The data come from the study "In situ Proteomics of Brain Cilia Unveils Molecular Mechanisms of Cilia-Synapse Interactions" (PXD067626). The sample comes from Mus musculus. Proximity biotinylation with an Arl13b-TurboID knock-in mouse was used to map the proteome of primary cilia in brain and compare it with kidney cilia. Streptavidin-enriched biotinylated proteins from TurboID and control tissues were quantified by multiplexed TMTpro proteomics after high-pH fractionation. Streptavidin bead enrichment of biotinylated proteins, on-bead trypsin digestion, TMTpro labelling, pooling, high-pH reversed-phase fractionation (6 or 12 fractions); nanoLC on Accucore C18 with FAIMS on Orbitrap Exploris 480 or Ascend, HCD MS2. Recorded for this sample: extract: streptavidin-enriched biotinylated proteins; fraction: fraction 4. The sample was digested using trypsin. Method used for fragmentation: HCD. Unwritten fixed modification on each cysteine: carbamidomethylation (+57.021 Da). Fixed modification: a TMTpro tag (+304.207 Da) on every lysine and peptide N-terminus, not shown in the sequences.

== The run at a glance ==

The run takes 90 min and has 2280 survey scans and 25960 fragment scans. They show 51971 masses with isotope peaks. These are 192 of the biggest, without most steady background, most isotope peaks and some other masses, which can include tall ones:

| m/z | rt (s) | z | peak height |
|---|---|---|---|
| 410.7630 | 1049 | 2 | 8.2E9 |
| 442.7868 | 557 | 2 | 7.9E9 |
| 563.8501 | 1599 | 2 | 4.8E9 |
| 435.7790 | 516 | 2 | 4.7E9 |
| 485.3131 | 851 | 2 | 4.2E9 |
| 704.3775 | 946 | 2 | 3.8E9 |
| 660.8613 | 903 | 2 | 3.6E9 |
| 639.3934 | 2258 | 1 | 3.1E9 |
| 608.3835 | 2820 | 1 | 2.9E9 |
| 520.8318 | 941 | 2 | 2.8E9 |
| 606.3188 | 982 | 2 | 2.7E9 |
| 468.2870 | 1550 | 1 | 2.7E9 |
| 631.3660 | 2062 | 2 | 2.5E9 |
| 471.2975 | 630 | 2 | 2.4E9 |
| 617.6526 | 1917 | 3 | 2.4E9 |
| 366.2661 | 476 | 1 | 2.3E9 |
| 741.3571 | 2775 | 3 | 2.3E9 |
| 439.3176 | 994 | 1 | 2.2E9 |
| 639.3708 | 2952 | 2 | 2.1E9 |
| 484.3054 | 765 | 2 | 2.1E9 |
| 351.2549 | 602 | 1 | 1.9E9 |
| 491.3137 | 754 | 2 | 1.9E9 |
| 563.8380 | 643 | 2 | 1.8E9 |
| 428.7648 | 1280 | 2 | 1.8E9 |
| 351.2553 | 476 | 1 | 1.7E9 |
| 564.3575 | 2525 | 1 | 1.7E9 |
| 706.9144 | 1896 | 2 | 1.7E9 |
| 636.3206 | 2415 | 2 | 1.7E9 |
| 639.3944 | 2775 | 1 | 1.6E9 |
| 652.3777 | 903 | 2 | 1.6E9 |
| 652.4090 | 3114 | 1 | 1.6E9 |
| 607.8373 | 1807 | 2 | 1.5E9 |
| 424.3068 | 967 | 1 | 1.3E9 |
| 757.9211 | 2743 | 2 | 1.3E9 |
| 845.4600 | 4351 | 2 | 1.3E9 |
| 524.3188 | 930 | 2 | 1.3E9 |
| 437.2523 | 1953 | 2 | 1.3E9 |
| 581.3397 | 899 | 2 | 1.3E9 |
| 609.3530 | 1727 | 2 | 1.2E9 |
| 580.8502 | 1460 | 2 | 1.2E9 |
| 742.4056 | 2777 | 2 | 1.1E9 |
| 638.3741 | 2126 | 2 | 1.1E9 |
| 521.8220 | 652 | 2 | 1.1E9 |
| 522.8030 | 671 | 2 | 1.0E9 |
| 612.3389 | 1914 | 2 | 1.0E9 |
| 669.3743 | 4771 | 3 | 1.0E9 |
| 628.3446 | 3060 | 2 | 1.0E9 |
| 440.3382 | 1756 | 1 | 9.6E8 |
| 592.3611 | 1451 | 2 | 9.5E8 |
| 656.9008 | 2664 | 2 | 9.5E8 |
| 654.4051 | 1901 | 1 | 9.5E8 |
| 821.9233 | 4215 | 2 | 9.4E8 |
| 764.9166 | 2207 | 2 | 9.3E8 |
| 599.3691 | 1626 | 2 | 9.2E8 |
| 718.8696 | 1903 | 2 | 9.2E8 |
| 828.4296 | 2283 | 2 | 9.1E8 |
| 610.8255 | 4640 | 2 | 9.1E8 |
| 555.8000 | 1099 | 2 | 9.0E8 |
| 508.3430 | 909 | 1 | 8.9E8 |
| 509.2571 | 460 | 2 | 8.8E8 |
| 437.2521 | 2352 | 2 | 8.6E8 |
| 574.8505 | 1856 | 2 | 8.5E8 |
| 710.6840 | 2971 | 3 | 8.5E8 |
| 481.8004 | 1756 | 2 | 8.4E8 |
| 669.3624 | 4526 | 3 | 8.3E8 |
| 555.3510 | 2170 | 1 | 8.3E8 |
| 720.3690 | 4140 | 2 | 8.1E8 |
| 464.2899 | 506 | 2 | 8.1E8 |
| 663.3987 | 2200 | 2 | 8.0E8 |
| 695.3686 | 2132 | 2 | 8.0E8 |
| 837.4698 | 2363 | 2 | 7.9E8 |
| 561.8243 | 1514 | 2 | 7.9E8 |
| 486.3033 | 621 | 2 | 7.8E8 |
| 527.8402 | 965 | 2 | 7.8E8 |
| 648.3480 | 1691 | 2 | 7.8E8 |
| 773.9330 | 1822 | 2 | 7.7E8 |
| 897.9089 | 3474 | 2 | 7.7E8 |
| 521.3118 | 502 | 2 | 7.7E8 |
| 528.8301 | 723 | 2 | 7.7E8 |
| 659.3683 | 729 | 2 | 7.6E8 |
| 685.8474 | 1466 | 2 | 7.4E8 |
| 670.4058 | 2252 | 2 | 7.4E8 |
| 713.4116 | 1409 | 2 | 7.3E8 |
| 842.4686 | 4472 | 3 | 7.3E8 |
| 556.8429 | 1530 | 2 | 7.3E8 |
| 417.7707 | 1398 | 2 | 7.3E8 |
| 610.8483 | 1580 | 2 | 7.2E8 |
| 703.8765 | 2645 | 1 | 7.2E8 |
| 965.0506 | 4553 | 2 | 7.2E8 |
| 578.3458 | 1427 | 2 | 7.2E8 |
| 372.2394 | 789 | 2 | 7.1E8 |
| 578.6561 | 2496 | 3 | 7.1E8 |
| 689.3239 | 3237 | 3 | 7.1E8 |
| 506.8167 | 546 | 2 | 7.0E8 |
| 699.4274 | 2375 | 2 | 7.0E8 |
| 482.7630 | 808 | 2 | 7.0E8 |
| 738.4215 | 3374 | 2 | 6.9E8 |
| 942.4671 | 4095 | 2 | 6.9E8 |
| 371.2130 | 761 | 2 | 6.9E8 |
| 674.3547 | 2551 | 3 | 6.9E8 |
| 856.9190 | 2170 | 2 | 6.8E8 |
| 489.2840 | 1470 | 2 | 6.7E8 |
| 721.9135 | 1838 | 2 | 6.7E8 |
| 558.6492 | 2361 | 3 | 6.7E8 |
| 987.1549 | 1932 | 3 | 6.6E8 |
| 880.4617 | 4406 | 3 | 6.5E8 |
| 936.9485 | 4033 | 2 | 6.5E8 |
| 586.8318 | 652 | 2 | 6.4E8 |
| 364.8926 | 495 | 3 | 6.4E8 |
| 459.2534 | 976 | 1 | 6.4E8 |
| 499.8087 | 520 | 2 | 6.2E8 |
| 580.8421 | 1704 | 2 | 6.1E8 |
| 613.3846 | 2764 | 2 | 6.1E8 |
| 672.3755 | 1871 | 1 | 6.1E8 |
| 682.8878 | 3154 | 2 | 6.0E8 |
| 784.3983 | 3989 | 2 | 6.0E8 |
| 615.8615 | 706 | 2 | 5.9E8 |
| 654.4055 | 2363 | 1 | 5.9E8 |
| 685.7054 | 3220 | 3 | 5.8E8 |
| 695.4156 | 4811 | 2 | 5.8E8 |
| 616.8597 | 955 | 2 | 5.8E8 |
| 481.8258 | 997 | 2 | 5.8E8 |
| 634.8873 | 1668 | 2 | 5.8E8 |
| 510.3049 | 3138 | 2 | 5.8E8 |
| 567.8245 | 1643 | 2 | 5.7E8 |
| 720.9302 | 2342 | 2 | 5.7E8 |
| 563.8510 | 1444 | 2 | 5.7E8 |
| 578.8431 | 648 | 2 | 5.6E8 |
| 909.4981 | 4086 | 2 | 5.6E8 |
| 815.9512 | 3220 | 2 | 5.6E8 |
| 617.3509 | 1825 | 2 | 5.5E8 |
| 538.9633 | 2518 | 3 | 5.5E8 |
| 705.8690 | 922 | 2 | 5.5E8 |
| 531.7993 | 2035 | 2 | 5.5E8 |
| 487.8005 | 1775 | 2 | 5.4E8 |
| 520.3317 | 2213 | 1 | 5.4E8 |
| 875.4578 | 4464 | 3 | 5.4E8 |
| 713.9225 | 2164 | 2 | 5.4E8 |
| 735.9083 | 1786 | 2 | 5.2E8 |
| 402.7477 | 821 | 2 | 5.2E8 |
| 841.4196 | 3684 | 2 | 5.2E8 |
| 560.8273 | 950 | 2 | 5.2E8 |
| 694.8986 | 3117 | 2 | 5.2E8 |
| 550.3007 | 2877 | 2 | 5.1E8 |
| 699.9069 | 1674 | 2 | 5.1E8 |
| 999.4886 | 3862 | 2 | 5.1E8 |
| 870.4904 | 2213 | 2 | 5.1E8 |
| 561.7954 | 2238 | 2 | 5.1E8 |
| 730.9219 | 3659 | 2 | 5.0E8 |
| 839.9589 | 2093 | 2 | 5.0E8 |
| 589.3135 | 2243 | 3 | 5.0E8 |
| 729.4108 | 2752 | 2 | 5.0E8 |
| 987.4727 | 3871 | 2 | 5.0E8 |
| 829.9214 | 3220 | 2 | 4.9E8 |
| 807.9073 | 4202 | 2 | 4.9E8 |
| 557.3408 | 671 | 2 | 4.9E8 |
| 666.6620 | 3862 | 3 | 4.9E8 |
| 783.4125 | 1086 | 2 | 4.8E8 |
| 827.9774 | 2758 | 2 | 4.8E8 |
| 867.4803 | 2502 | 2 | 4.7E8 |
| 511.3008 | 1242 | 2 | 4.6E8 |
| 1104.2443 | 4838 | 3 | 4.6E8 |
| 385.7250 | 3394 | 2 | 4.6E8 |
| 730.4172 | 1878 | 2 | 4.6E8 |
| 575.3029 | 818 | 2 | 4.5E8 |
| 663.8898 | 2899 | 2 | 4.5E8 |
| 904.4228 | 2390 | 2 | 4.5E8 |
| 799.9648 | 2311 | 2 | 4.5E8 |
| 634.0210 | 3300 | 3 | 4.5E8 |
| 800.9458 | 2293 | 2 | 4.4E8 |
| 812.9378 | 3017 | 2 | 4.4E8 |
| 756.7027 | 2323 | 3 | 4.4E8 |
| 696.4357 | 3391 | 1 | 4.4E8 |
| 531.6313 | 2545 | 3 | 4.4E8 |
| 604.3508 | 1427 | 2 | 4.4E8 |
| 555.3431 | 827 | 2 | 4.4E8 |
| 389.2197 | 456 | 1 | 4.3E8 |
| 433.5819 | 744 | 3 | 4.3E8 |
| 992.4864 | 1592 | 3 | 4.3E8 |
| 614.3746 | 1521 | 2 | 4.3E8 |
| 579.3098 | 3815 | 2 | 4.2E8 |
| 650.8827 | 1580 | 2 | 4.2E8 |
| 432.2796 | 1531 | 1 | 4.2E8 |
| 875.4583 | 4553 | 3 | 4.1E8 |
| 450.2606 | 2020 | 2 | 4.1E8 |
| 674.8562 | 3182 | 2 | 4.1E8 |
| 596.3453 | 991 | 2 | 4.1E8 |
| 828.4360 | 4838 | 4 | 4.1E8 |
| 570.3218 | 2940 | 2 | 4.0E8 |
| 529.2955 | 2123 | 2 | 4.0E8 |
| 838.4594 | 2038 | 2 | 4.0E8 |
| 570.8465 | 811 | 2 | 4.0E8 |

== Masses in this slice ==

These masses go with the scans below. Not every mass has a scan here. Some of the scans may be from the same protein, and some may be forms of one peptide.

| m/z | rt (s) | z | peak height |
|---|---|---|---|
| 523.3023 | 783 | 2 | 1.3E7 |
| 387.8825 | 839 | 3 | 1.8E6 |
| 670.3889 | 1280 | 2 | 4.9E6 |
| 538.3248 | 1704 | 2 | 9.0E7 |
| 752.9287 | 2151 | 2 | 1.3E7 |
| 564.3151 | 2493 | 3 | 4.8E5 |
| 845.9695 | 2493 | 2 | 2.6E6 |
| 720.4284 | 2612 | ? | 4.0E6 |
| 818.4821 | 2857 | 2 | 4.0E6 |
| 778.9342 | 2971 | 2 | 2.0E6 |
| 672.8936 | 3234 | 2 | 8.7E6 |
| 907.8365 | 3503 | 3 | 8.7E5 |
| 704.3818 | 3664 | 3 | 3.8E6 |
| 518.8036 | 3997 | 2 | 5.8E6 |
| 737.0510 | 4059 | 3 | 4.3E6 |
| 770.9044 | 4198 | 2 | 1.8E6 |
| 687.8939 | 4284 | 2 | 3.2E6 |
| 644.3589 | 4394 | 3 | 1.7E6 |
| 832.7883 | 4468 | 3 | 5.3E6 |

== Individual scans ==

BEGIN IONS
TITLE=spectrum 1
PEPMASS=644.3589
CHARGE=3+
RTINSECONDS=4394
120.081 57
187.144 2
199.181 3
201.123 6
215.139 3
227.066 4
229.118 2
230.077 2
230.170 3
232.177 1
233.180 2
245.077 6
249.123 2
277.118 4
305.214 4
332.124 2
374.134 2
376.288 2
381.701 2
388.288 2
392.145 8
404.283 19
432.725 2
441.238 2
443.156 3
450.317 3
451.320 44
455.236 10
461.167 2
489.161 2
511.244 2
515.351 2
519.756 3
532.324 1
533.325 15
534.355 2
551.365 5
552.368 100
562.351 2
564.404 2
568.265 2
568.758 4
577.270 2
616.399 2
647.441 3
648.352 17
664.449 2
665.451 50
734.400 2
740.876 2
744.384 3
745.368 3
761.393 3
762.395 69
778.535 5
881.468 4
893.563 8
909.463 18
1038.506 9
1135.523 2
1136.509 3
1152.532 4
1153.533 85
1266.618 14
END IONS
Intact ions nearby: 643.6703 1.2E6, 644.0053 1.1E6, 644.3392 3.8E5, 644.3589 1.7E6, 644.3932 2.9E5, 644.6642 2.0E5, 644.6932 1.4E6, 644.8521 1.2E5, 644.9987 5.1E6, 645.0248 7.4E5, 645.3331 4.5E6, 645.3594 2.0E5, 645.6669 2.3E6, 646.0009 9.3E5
Fragment assignments:
y1 +K 451.320
y2 +T 552.368
y3 +I 665.451
y4 +I 778.535
y5 +D 893.563
b1 +V 404.283
b2 +E 533.325
b3 +D 648.352
b4 +N 762.395
b5 +F 909.463
b6 +E 1038.506
b7 +D 1153.533
b8 +I 1266.618
y2-H2O 534.355
y3-H2O 647.441
b4-H2O 744.384
b4-NH3 745.368
b7-H2O 1135.523
b7-NH3 1136.509
a1 376.288
a4 734.400
a5 881.468
internal IT-CO 187.144
internal DI-CO 201.123
internal IT 215.139
internal ED-H2O 227.066
internal DI 229.118
internal DN 230.077
internal ED 245.077
internal FE-CO 249.123
internal FE 277.118
internal FED-H2O 374.134
internal FED 392.145
Imm-F 120.081
cleaved tag 305.214
Match: VEDNFEDIITK, 99%
From: Cytoplasmic dynein 1 light intermediate chain 1 (Dync1li1, Q8R1Q8)

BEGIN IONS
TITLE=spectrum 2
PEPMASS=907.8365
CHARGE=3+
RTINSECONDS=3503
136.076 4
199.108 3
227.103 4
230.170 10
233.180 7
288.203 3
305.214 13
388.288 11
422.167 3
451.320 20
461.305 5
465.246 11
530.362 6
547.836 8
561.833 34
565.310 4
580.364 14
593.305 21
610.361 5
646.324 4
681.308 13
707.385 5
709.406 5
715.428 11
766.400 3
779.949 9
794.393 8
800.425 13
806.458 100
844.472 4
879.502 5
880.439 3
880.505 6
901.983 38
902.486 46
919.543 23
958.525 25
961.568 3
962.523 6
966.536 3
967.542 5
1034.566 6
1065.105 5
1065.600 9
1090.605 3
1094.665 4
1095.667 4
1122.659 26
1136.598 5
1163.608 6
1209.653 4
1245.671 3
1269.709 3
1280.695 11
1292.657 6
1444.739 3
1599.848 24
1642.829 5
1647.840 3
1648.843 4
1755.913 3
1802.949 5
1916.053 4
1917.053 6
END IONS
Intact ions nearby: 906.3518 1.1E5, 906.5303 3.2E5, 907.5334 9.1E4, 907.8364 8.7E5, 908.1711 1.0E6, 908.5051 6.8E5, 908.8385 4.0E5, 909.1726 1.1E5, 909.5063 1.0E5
Fragment assignments:
y1 +K 451.320
y2 +E 580.364
y3 +E 709.406
y4 +P 806.458
y5 +I 919.543
y6 +D 1034.566
y7 +E 1163.608
y8 +E 1292.657
y11 +PPI 1599.848
y11²⁺ 800.425
y13²⁺ +PK 1065.105
b1 +C 465.246
b2 +Q 593.305
b4 +PK 1122.659
b4²⁺ 561.833
b5²⁺ +P 610.361
b7²⁺ +PI 715.428
b8²⁺ +E 779.949
b9²⁺ +E 844.472
b10 +D 1802.949
b10²⁺ 901.983
b11 +I 1916.053
b11²⁺ 958.525
a2 565.310
a4 1094.665
internal PE-CO 199.108
internal PE 227.103
internal PK 530.362
internal PPIEED 681.308
cleaved tag 305.214
b10²⁺ 13C 902.486
y13²⁺ 13C 1065.600
a4 13C 1095.667
b11 13C 1917.053
Match: CQPKPPIEEDIPEEK, 99%
From: Adenosine receptor A1 (Adora1, Q60612)

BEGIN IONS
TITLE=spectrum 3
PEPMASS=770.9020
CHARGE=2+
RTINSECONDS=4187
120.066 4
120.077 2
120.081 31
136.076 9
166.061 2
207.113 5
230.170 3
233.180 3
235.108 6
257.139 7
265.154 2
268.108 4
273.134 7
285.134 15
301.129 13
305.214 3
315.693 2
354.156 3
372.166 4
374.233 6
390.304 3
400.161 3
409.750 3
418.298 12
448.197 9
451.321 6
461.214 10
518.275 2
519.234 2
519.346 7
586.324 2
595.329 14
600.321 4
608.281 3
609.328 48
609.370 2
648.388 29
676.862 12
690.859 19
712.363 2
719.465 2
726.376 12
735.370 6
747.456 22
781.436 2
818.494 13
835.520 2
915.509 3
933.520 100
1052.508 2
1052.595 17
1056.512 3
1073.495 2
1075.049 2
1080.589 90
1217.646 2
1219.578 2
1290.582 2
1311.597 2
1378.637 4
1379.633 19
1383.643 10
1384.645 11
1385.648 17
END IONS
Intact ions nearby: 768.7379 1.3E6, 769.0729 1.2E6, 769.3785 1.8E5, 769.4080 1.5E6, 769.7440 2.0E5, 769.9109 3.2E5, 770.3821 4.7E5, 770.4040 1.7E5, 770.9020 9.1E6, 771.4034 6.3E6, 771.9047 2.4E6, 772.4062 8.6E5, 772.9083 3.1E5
Fragment assignments:
y4 461.214
y5 +F 608.281
b1 +L 418.298
b2 +T 519.346
b3 +E 648.388
b4 +V 747.456
b5 +A 818.494
b6 +D 933.520
b7 +F 1080.589
b8 +H 1217.646
b8²⁺ 609.328
b9²⁺ +Y 690.859
b10²⁺ +A 726.376
b6-H2O 915.509
b8-H2O²⁺ 600.321
a1 390.304
a4 719.465
a7 1052.595
internal YA-CO 207.113
internal YA 235.108
internal FH-CO 257.139
internal HY-CO 273.134
internal FH 285.134
internal HY 301.129
internal HYA 372.166
internal DFH 400.161
internal FHY 448.197
internal FHYA 519.234
Imm-F 120.081
Imm-Y 136.076
cleaved tag 305.214
Match: LTEVADFHYAA, 99%
From: Ectopic P granules protein 5 homolog (Epg5, Q80TA9)

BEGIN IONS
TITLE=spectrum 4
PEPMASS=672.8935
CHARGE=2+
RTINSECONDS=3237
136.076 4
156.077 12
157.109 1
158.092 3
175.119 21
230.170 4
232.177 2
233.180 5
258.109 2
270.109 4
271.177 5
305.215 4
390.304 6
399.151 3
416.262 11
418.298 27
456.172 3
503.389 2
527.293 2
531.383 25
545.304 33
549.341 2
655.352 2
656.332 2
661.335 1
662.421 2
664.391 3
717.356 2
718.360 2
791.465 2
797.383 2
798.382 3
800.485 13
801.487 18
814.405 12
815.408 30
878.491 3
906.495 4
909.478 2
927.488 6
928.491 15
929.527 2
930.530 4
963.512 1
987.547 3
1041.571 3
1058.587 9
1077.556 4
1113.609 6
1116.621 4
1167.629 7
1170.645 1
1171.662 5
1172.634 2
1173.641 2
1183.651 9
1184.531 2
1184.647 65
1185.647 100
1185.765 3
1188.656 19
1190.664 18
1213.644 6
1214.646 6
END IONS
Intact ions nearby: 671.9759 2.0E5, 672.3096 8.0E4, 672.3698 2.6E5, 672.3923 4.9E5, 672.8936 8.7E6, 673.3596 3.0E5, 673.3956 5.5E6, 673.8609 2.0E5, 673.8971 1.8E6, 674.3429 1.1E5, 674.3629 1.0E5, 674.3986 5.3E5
Fragment assignments:
y1 +R 175.119
y4 +GAL 416.262
y5 +E 545.304
y7 +GD 717.356
y8 +P 814.405
y9 +L 927.488
b1 +L 418.298
b2 +L 531.383
b5 +PGD 800.485
b6 +E 929.527
y1-H2O 157.109
y1-NH3 158.092
y2-NH3 271.177
y5-H2O 527.293
y8-NH3 797.383
y9-H2O 909.478
a1 390.304
a2 503.389
internal EGA 258.109
internal PGD 270.109
internal PGDE 399.151
internal PGDEG 456.172
cleaved tag 305.215
Match: LLPGDEGALR, 99%
From: Ectopic P granules protein 5 homolog (Epg5, Q80TA9)

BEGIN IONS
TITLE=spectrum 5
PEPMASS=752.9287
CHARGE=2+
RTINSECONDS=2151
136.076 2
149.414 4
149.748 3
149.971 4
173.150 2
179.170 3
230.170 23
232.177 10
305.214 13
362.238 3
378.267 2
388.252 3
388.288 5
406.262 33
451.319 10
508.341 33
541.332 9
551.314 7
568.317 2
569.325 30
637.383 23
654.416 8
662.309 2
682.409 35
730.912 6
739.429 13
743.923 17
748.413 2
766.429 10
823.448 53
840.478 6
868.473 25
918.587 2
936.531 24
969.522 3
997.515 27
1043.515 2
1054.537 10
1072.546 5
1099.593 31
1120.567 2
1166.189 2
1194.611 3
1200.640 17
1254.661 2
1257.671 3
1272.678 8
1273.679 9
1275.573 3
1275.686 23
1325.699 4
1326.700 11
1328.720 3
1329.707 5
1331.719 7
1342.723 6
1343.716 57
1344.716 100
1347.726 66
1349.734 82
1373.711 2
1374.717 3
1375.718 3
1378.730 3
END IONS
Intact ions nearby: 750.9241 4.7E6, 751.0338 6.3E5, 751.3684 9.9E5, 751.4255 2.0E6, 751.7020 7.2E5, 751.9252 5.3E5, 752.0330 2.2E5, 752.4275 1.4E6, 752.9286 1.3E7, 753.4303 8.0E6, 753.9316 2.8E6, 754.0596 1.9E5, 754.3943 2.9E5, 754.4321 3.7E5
Fragment assignments:
y1 +K 451.319
y2 +G 508.341
y3 +E 637.383
y4 +E 766.429
y5 +G 823.448
y6 +L 936.531
y7 +Y 1099.593
b1 +T 406.262
b2 +Y 569.325
b3 +L 682.409
b4 +G 739.429
b5 +E 868.473
b6 +E 997.515
b7 +G 1054.537
y4-H2O 748.413
b2-H2O 551.314
a1 378.267
a2 541.332
a3 654.416
a5 840.478
a6 969.522
p-H2O²⁺ 743.923
Imm-Y 136.076
cleaved tag 305.214
Match: TYLGEEGK, 99%
From: N-terminal Xaa-Pro-Lys N-methyltransferase 1 (Ntmt1, Q8R2U4)

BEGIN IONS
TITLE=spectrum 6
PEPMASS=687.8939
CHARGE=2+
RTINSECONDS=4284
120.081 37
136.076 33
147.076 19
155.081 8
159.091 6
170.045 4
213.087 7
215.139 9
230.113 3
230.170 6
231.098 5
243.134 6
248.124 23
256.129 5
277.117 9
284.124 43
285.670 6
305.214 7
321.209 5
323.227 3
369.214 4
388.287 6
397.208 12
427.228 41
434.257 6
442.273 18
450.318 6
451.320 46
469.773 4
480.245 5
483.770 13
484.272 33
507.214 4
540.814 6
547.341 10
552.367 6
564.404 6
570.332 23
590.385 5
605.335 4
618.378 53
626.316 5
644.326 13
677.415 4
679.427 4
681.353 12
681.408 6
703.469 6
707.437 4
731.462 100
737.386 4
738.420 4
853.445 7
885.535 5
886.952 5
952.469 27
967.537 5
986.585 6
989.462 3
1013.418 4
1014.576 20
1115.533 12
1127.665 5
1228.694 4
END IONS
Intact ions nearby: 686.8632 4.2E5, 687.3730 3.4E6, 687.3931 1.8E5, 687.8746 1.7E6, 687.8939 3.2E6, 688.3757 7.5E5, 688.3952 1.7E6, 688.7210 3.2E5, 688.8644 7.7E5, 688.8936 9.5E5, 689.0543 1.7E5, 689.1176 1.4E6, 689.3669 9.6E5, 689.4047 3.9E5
Fragment assignments:
y1 +Q 147.076
y2 +T 248.124
y6 644.326
b1 +E 434.257
b2 +L 547.341
b3 +A 618.378
b4 +L 731.462
b6 +PG 885.535
b7 +E 1014.576
b8 +L 1127.665
y2-H2O 230.113
y2-NH3 231.098
y6-H2O 626.316
a3 590.385
a4 703.469
a7 986.585
internal PGE 284.124
internal LPGE 397.208
cleaved tag 305.214
Match: ELALPGELTQ, 99%
From: Vacuolar protein sorting-associated protein 26A (Vps26a, P40336)

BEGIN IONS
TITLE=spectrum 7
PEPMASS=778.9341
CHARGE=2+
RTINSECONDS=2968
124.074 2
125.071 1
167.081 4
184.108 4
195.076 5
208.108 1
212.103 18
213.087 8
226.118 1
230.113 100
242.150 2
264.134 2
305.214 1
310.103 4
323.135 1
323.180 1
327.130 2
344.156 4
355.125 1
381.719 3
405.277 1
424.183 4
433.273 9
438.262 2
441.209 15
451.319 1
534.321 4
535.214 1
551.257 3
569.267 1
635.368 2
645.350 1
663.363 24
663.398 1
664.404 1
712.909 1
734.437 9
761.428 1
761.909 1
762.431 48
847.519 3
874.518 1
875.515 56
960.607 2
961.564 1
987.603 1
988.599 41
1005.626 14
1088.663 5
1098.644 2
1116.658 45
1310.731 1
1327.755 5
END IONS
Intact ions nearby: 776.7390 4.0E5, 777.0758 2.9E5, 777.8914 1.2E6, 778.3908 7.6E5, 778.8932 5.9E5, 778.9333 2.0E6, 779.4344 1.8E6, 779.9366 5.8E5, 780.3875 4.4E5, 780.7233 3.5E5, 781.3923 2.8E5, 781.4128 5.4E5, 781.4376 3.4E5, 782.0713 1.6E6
Fragment assignments:
y2 +PN 230.113
y3 +N 344.156
y4 +P 441.209
y5 +Q 569.267
b1 +Q 433.273
b2 +T 534.321
b3 +E 663.363
b4 +V 762.431
b5 +L 875.515
b6 +L 988.599
b7 +Q 1116.658
b9 +PN 1327.755
y2-H2O 212.103
y2-NH3 213.087
y3-NH3 327.130
y4-NH3 424.183
b3-H2O 645.350
b7-H2O 1098.644
b9-NH3 1310.731
a1 405.277
a3 635.368
a4 734.437
a5 847.519
a6 960.607
a7 1088.663
internal QP 226.118
internal LQ 242.150
cleaved tag 305.214
Match: QTEVLLQPNPN, 99%
From: Endophilin-B1 (Sh3glb1, Q9JK48)

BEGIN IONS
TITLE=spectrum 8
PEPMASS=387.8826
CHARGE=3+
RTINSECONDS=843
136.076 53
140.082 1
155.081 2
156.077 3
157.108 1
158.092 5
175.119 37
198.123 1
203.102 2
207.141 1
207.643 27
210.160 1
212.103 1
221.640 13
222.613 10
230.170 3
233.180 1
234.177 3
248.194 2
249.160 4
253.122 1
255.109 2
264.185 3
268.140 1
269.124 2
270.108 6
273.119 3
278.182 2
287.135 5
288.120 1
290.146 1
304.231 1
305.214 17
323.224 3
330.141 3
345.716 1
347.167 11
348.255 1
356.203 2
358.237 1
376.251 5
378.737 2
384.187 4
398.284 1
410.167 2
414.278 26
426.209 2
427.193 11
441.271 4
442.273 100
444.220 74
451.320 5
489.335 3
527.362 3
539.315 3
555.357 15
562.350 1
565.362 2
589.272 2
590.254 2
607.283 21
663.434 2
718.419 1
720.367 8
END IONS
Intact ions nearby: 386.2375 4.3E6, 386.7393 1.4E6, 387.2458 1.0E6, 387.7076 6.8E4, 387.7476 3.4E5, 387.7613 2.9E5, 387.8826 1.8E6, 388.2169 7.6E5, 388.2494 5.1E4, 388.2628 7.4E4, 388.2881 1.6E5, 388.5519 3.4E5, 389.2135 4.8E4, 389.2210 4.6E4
Fragment assignments:
y1 +R 175.119
y2 +D 290.146
y3 +G 347.167
y4 +P 444.220
y4²⁺ 222.613
y5 +Y 607.283
y6 +I 720.367
b1 +H 442.273
b1²⁺ 221.640
b2 +I 555.357
b2²⁺ 278.182
b3 +Y 718.419
y1-H2O 157.108
y1-NH3 158.092
y2-NH3 273.119
y3-NH3 330.141
y4-H2O 426.209
y4-NH3 427.193
y5-H2O 589.272
y5-NH3 590.254
a1 414.278
a2 527.362
internal PG 155.081
internal PGD 270.108
Imm-Y 136.076
cleaved tag 305.214
Match: HIYPGDR, 99%
From: Histone deacetylase 11 (Hdac11, Q91WA3)

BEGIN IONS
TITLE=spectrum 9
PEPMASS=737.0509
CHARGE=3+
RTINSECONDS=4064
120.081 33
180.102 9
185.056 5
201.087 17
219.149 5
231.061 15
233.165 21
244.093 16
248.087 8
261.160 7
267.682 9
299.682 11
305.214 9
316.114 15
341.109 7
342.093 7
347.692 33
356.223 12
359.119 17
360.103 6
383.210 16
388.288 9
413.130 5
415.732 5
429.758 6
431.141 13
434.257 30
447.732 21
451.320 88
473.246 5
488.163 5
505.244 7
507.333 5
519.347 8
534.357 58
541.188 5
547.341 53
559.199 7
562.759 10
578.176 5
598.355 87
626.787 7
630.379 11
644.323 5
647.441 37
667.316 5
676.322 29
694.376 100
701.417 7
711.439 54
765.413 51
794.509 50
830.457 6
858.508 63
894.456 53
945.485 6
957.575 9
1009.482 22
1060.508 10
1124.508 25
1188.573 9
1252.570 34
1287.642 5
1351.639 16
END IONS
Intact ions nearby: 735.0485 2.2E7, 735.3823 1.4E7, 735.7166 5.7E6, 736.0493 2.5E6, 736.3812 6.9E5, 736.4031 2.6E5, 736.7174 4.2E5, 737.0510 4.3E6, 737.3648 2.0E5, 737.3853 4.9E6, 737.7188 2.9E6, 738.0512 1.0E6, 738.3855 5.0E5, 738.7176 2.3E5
Fragment assignments:
y1 +K 451.320
y2 +M[+15.9949] 598.355
y2²⁺ 299.682
y3 +L 711.439
y3²⁺ 356.223
y4 +F 858.508
y4²⁺ 429.758
y5 +V 957.575
b1 +E 434.257
b2 +I 547.341
b3 +M[+15.9949] 694.376
b4 +A 765.413
b5 +E 894.456
b6 +D 1009.482
b7 +D 1124.508
b8 +Q 1252.570
b9 +V 1351.639
y2-CH4SO 534.357
y2-CH4SO²⁺ 267.682
y3-CH4SO 647.441
y4-CH4SO 794.509
b3-CH4SO 630.379
b4-CH4SO 701.417
b5-CH4SO 830.457
b6-CH4SO 945.485
b7-CH4SO 1060.508
b8-CH4SO 1188.573
b9-CH4SO 1287.642
a2 519.347
internal AE 201.087
internal DD 231.061
internal FL-CO 233.165
internal DQ 244.093
internal FL 261.160
internal AED 316.114
internal EDD-H2O 342.093
internal DDQ 359.119
internal EDD 360.103
internal AEDD 431.141
internal EDDQ 488.163
Imm-F 120.081
cleaved tag 305.214
Match: EIM[+15.9949]AEDDQVFLM[+15.9949]K, 99%
From: Cytoplasmic dynein 1 light intermediate chain 1 (Dync1li1, Q8R1Q8)

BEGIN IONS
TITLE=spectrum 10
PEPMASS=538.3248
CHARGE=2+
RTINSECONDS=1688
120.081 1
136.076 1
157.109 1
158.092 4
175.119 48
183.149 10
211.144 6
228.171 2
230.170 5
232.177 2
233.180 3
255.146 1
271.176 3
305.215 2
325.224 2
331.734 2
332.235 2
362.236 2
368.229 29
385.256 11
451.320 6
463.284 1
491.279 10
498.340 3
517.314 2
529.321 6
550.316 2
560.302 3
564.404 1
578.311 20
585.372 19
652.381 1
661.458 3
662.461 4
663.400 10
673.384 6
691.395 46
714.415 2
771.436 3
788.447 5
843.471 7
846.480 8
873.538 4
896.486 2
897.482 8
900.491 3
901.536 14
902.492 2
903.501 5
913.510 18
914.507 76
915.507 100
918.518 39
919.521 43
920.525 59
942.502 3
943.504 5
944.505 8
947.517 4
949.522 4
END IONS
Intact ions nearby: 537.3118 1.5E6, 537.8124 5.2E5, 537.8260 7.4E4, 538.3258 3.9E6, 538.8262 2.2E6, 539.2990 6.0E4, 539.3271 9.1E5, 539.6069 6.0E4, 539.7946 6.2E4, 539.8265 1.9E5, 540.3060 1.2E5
Fragment assignments:
y1 +R 175.119
y3 +PI 385.256
y4 +I 498.340
y5 +S 585.372
y6 +E 714.415
b1 +G 362.236
b2 +E 491.279
b3 +S 578.311
b4 +I 691.395
b5 +P 788.447
b6 +I 901.536
y1-H2O 157.109
y1-NH3 158.092
y2-NH3 271.176
y3-NH3 368.229
b3-H2O 560.302
b4-H2O 673.384
a2 463.284
a3 550.316
a4 663.400
a6 873.538
p-H2O²⁺ 529.321
cleaved tag 305.215
Match: GESIPIR, 99%
From: Vacuolar protein sorting-associated protein 26A (Vps26a, P40336) (or a close relative)

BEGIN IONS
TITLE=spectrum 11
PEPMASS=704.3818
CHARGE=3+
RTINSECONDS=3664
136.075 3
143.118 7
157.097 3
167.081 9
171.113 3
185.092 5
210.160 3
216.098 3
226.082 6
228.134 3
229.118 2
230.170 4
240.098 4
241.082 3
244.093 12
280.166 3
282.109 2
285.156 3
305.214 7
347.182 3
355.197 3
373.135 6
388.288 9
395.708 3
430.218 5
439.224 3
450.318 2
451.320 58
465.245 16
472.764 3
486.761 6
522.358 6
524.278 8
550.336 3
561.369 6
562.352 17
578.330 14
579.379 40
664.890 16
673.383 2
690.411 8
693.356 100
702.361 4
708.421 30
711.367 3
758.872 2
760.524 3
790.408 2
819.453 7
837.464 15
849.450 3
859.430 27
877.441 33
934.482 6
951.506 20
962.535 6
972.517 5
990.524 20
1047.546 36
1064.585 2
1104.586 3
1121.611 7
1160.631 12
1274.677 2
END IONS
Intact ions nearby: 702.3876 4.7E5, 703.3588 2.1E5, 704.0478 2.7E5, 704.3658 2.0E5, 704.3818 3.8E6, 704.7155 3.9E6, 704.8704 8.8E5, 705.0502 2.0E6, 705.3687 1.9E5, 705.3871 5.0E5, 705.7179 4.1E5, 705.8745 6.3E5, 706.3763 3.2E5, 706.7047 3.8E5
Fragment assignments:
y1 +K 451.320
y2 +Q 579.379
y3 +E 708.421
y4 +E 837.464
y5 +N 951.506
y6 +L 1064.585
y7 +G 1121.611
b1 +C 465.245
b2 +I 578.330
b3 +D 693.356
b4 +P 790.408
b5 +S 877.441
b6 +L 990.524
b7 +G 1047.546
b8 +L 1160.631
b9 +N 1274.677
y2-H2O 561.369
y2-NH3 562.352
y3-H2O 690.411
y4-H2O 819.453
y5-NH3 934.482
y7-NH3 1104.586
b5-H2O 859.430
b6-H2O 972.517
a2 550.336
a5 849.450
a6 962.535
internal LG-CO 143.118
internal PS-CO 157.097
internal PS-H2O 167.081
internal LG 171.113
internal PS 185.092
internal NE-CO 216.098
internal NE-H2O 226.082
internal LN 228.134
internal ID 229.118
internal NE 244.093
internal GLN 285.156
internal PSLG 355.197
internal NEE 373.135
cleaved tag 305.214
Match: CIDPSLGLNEEQK, 99%
From: Isobutyryl-CoA dehydrogenase, mitochondrial (Acad8, Q9D7B6)

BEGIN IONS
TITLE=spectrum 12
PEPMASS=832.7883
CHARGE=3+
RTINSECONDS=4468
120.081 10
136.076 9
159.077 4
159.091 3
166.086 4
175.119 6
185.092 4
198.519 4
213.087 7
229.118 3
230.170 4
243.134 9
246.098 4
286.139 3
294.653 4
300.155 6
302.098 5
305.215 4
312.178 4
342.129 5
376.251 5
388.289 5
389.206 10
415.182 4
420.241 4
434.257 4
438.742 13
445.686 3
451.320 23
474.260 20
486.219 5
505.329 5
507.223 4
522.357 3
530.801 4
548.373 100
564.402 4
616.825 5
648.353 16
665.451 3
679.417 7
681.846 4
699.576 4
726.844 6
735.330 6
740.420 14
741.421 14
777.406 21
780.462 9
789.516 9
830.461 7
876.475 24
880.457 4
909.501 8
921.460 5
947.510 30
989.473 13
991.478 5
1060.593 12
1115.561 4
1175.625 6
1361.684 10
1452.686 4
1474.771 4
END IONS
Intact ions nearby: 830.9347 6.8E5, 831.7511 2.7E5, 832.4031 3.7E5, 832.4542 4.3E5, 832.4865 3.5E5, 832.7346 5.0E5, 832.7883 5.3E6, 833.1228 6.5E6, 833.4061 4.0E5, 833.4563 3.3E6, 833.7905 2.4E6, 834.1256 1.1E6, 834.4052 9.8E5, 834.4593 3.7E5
Fragment assignments:
y1 +K 451.320
y2 +P 548.373
y3 +M 679.417
y4 +T 780.462
y5 +E 909.501
b1 +E 434.257
b4 +SQQ 777.406
b5 +V 876.475
b6 +A 947.510
b7 +L 1060.593
b8 +D 1175.625
b10 +GE 1361.684
b11 +L 1474.771
internal LD 229.118
internal EL 243.134
internal LDG 286.139
internal ALD 300.155
internal DGE 302.098
internal LDGE 415.182
cleaved tag 305.215
Match: ESQQVALDGELLETMPK, 99%
From: Ectopic P granules protein 5 homolog (Epg5, Q80TA9)

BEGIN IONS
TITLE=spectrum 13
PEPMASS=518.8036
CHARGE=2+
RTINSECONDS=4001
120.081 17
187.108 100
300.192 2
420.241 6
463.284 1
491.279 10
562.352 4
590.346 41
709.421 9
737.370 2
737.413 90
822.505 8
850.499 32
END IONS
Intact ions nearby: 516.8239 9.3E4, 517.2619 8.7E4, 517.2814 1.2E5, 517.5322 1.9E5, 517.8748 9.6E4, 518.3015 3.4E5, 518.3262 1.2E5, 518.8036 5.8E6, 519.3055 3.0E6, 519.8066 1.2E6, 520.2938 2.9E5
Fragment assignments:
y2 +PA 187.108
y3 +I 300.192
b1 +D 420.241
b2 +A 491.279
b3 +V 590.346
b4 +F 737.413
b5 +I 850.499
a2 463.284
a3 562.352
a4 709.421
a5 822.505
Imm-F 120.081
Match: DAVFIPA, 98%
From: Cytoplasmic dynein 1 light intermediate chain 1 (Dync1li1, Q8R1Q8) (or a close relative)

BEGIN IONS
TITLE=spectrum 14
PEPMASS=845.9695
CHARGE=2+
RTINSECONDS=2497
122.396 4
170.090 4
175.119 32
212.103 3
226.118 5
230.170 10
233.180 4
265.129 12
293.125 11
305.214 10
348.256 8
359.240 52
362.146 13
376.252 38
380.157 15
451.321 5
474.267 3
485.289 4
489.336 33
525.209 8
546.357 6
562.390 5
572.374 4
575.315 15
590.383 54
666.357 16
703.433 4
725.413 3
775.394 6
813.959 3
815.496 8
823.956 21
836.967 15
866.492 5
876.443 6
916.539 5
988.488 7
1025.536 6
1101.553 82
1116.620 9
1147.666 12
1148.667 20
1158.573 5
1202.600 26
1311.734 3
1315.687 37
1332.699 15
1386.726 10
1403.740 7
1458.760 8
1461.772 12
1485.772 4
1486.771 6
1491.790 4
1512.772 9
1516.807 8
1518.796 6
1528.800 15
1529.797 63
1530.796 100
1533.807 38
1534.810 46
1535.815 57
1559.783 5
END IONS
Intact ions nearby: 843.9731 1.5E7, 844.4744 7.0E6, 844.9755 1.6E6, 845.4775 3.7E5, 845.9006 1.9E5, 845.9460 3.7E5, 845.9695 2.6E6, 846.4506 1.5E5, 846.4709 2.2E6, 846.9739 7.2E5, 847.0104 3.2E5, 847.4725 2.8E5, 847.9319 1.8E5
Fragment assignments:
y1 +R 175.119
y3 +AI 359.240
y4 +D 474.267
y5 +T 575.315
y7 +AE 775.394
y8 +T 876.443
y10 +PQ 1101.553
y11 +T 1202.600
y12 +L 1315.687
b1 +A 376.252
b2 +L 489.336
b3 +T 590.383
b5 +PQ 815.496
b6 +T 916.539
b8 +AE 1116.620
b10 +TD 1332.699
b11 +A 1403.740
b12 +I 1516.807
b3-H2O 572.374
a1 348.256
a3 562.390
p-H2O²⁺ 836.967
internal PQ 226.118
cleaved tag 305.214
Match: ALTPQTAETDAIR, 99%
From: EARP and GARP complex-interacting protein 1 (Eipr1, Q8K0G5)

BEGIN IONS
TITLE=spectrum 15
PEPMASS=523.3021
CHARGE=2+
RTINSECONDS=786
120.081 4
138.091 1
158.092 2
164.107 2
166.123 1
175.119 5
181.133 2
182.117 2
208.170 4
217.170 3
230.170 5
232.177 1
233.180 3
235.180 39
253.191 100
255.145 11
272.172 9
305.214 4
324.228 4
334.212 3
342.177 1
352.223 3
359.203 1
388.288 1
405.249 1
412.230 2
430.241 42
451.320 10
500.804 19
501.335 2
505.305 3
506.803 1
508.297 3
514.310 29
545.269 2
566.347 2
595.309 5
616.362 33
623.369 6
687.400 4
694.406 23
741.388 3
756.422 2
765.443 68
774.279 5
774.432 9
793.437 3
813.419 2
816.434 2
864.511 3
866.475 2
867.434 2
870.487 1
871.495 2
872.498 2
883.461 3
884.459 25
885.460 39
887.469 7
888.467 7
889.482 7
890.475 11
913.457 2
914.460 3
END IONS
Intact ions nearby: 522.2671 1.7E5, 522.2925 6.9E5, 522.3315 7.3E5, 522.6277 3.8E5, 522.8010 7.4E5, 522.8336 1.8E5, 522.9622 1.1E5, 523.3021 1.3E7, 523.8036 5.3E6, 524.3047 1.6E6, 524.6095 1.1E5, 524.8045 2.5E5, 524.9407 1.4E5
Fragment assignments:
y1 +R 175.119
y2 +P 272.172
y3 +S 359.203
y4 +A 430.241
y5 +D 545.269
b2 +PV 501.335
b3 +D 616.362
b4 +A 687.400
b5 +S 774.432
y1-NH3 158.092
y2-NH3 255.145
y3-NH3 342.177
y4-H2O 412.230
b5-H2O 756.422
cleaved tag 305.214
Match: PVDASPR, 98%
From: Cytoplasmic dynein 1 light intermediate chain 1 (Dync1li1, Q8R1Q8)

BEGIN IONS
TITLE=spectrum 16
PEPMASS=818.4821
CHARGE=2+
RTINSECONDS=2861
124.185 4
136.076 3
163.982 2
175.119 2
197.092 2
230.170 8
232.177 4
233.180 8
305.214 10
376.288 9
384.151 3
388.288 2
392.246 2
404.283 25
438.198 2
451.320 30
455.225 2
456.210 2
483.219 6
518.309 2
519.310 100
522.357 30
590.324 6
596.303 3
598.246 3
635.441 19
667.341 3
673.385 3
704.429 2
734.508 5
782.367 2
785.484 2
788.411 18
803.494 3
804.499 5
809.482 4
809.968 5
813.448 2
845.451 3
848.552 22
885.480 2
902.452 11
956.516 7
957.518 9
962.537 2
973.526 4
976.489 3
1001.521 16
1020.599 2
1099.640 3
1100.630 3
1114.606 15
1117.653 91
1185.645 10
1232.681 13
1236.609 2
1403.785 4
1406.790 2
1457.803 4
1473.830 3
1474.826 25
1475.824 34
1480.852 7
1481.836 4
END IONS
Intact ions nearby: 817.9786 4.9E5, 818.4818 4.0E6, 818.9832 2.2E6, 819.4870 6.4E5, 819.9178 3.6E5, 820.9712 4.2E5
Fragment assignments:
y1 +K 451.320
y2 +A 522.357
y3 +I 635.441
y4 +V 734.508
y5 +N 848.552
y7 +GD 1020.599
y8 +P 1117.653
y9 +D 1232.681
b1 +V 404.283
b2 +D 519.310
b4 +PG 673.385
b5 +D 788.411
b6 +N 902.452
b7 +V 1001.521
b8 +I 1114.606
b9 +A 1185.645
y8-H2O 1099.640
y8-NH3 1100.630
a1 376.288
a7 973.526
p-H2O²⁺ 809.482
p-NH3²⁺ 809.968
internal PGDN 384.151
internal PGDNV 483.219
internal PGDNVI 596.303
cleaved tag 305.214
Match: VDPGDNVIAK, 99%
From: Ectopic P granules protein 5 homolog (Epg5, Q80TA9)

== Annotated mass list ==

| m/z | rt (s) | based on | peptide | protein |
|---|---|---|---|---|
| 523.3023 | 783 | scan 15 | PVDASPR | Dync1li1 |
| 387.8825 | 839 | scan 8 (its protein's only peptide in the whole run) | HIYPGDR | Hdac11 (rests on one peptide) |
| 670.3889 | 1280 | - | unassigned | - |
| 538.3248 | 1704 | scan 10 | GESIPIR | Vps26a (or a close relative) |
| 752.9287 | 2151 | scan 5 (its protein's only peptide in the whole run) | TYLGEEGK | Ntmt1 (rests on one peptide) |
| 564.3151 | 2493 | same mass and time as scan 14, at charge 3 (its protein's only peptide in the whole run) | ALTPQTAETDAIR | Eipr1 (rests on one peptide) |
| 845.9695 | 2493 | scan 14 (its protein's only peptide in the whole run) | ALTPQTAETDAIR | Eipr1 (rests on one peptide) |
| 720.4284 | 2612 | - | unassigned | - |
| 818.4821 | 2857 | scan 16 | VDPGDNVIAK | Epg5 |
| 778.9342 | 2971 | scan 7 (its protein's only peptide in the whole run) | QTEVLLQPNPN | Sh3glb1 (rests on one peptide) |
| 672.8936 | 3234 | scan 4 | LLPGDEGALR | Epg5 |
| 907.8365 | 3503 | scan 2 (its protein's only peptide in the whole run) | CQPKPPIEEDIPEEK | Adora1 (rests on one peptide) |
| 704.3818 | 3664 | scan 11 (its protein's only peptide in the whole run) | CIDPSLGLNEEQK | Acad8 (rests on one peptide) |
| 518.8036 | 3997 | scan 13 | DAVFIPA | Dync1li1 (or a close relative) |
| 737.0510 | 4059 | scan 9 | EIM[+15.9949]AEDDQVFLM[+15.9949]K | Dync1li1 |
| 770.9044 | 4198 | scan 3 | LTEVADFHYAA | Epg5 |
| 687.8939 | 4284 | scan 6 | ELALPGELTQ | Vps26a |
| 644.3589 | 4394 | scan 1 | VEDNFEDIITK | Dync1li1 |
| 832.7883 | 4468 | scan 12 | ESQQVALDGELLETMPK | Epg5 |

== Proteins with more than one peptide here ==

- Scans 1, 9, 13 and 15: 4 peptides of Cytoplasmic dynein 1 light intermediate chain 1 (Dync1li1, Q8R1Q8). These scans cover residues 319-325, 345-355, 366-378 and 394-400 of its 523 residues. 1 of the peptides could also come from a close relative.
- Scans 3, 4, 12 and 16: 4 peptides of Ectopic P granules protein 5 homolog (Epg5, Q80TA9). These scans cover residues 119-128, 1349-1359, 1548-1564 and 2012-2021 of its 2572 residues.
- Scans 6 and 10: 2 peptides of Vacuolar protein sorting-associated protein 26A (Vps26a, P40336). These scans cover residues 94-103 and 243-249 of its 327 residues. 1 of the peptides could also come from a close relative.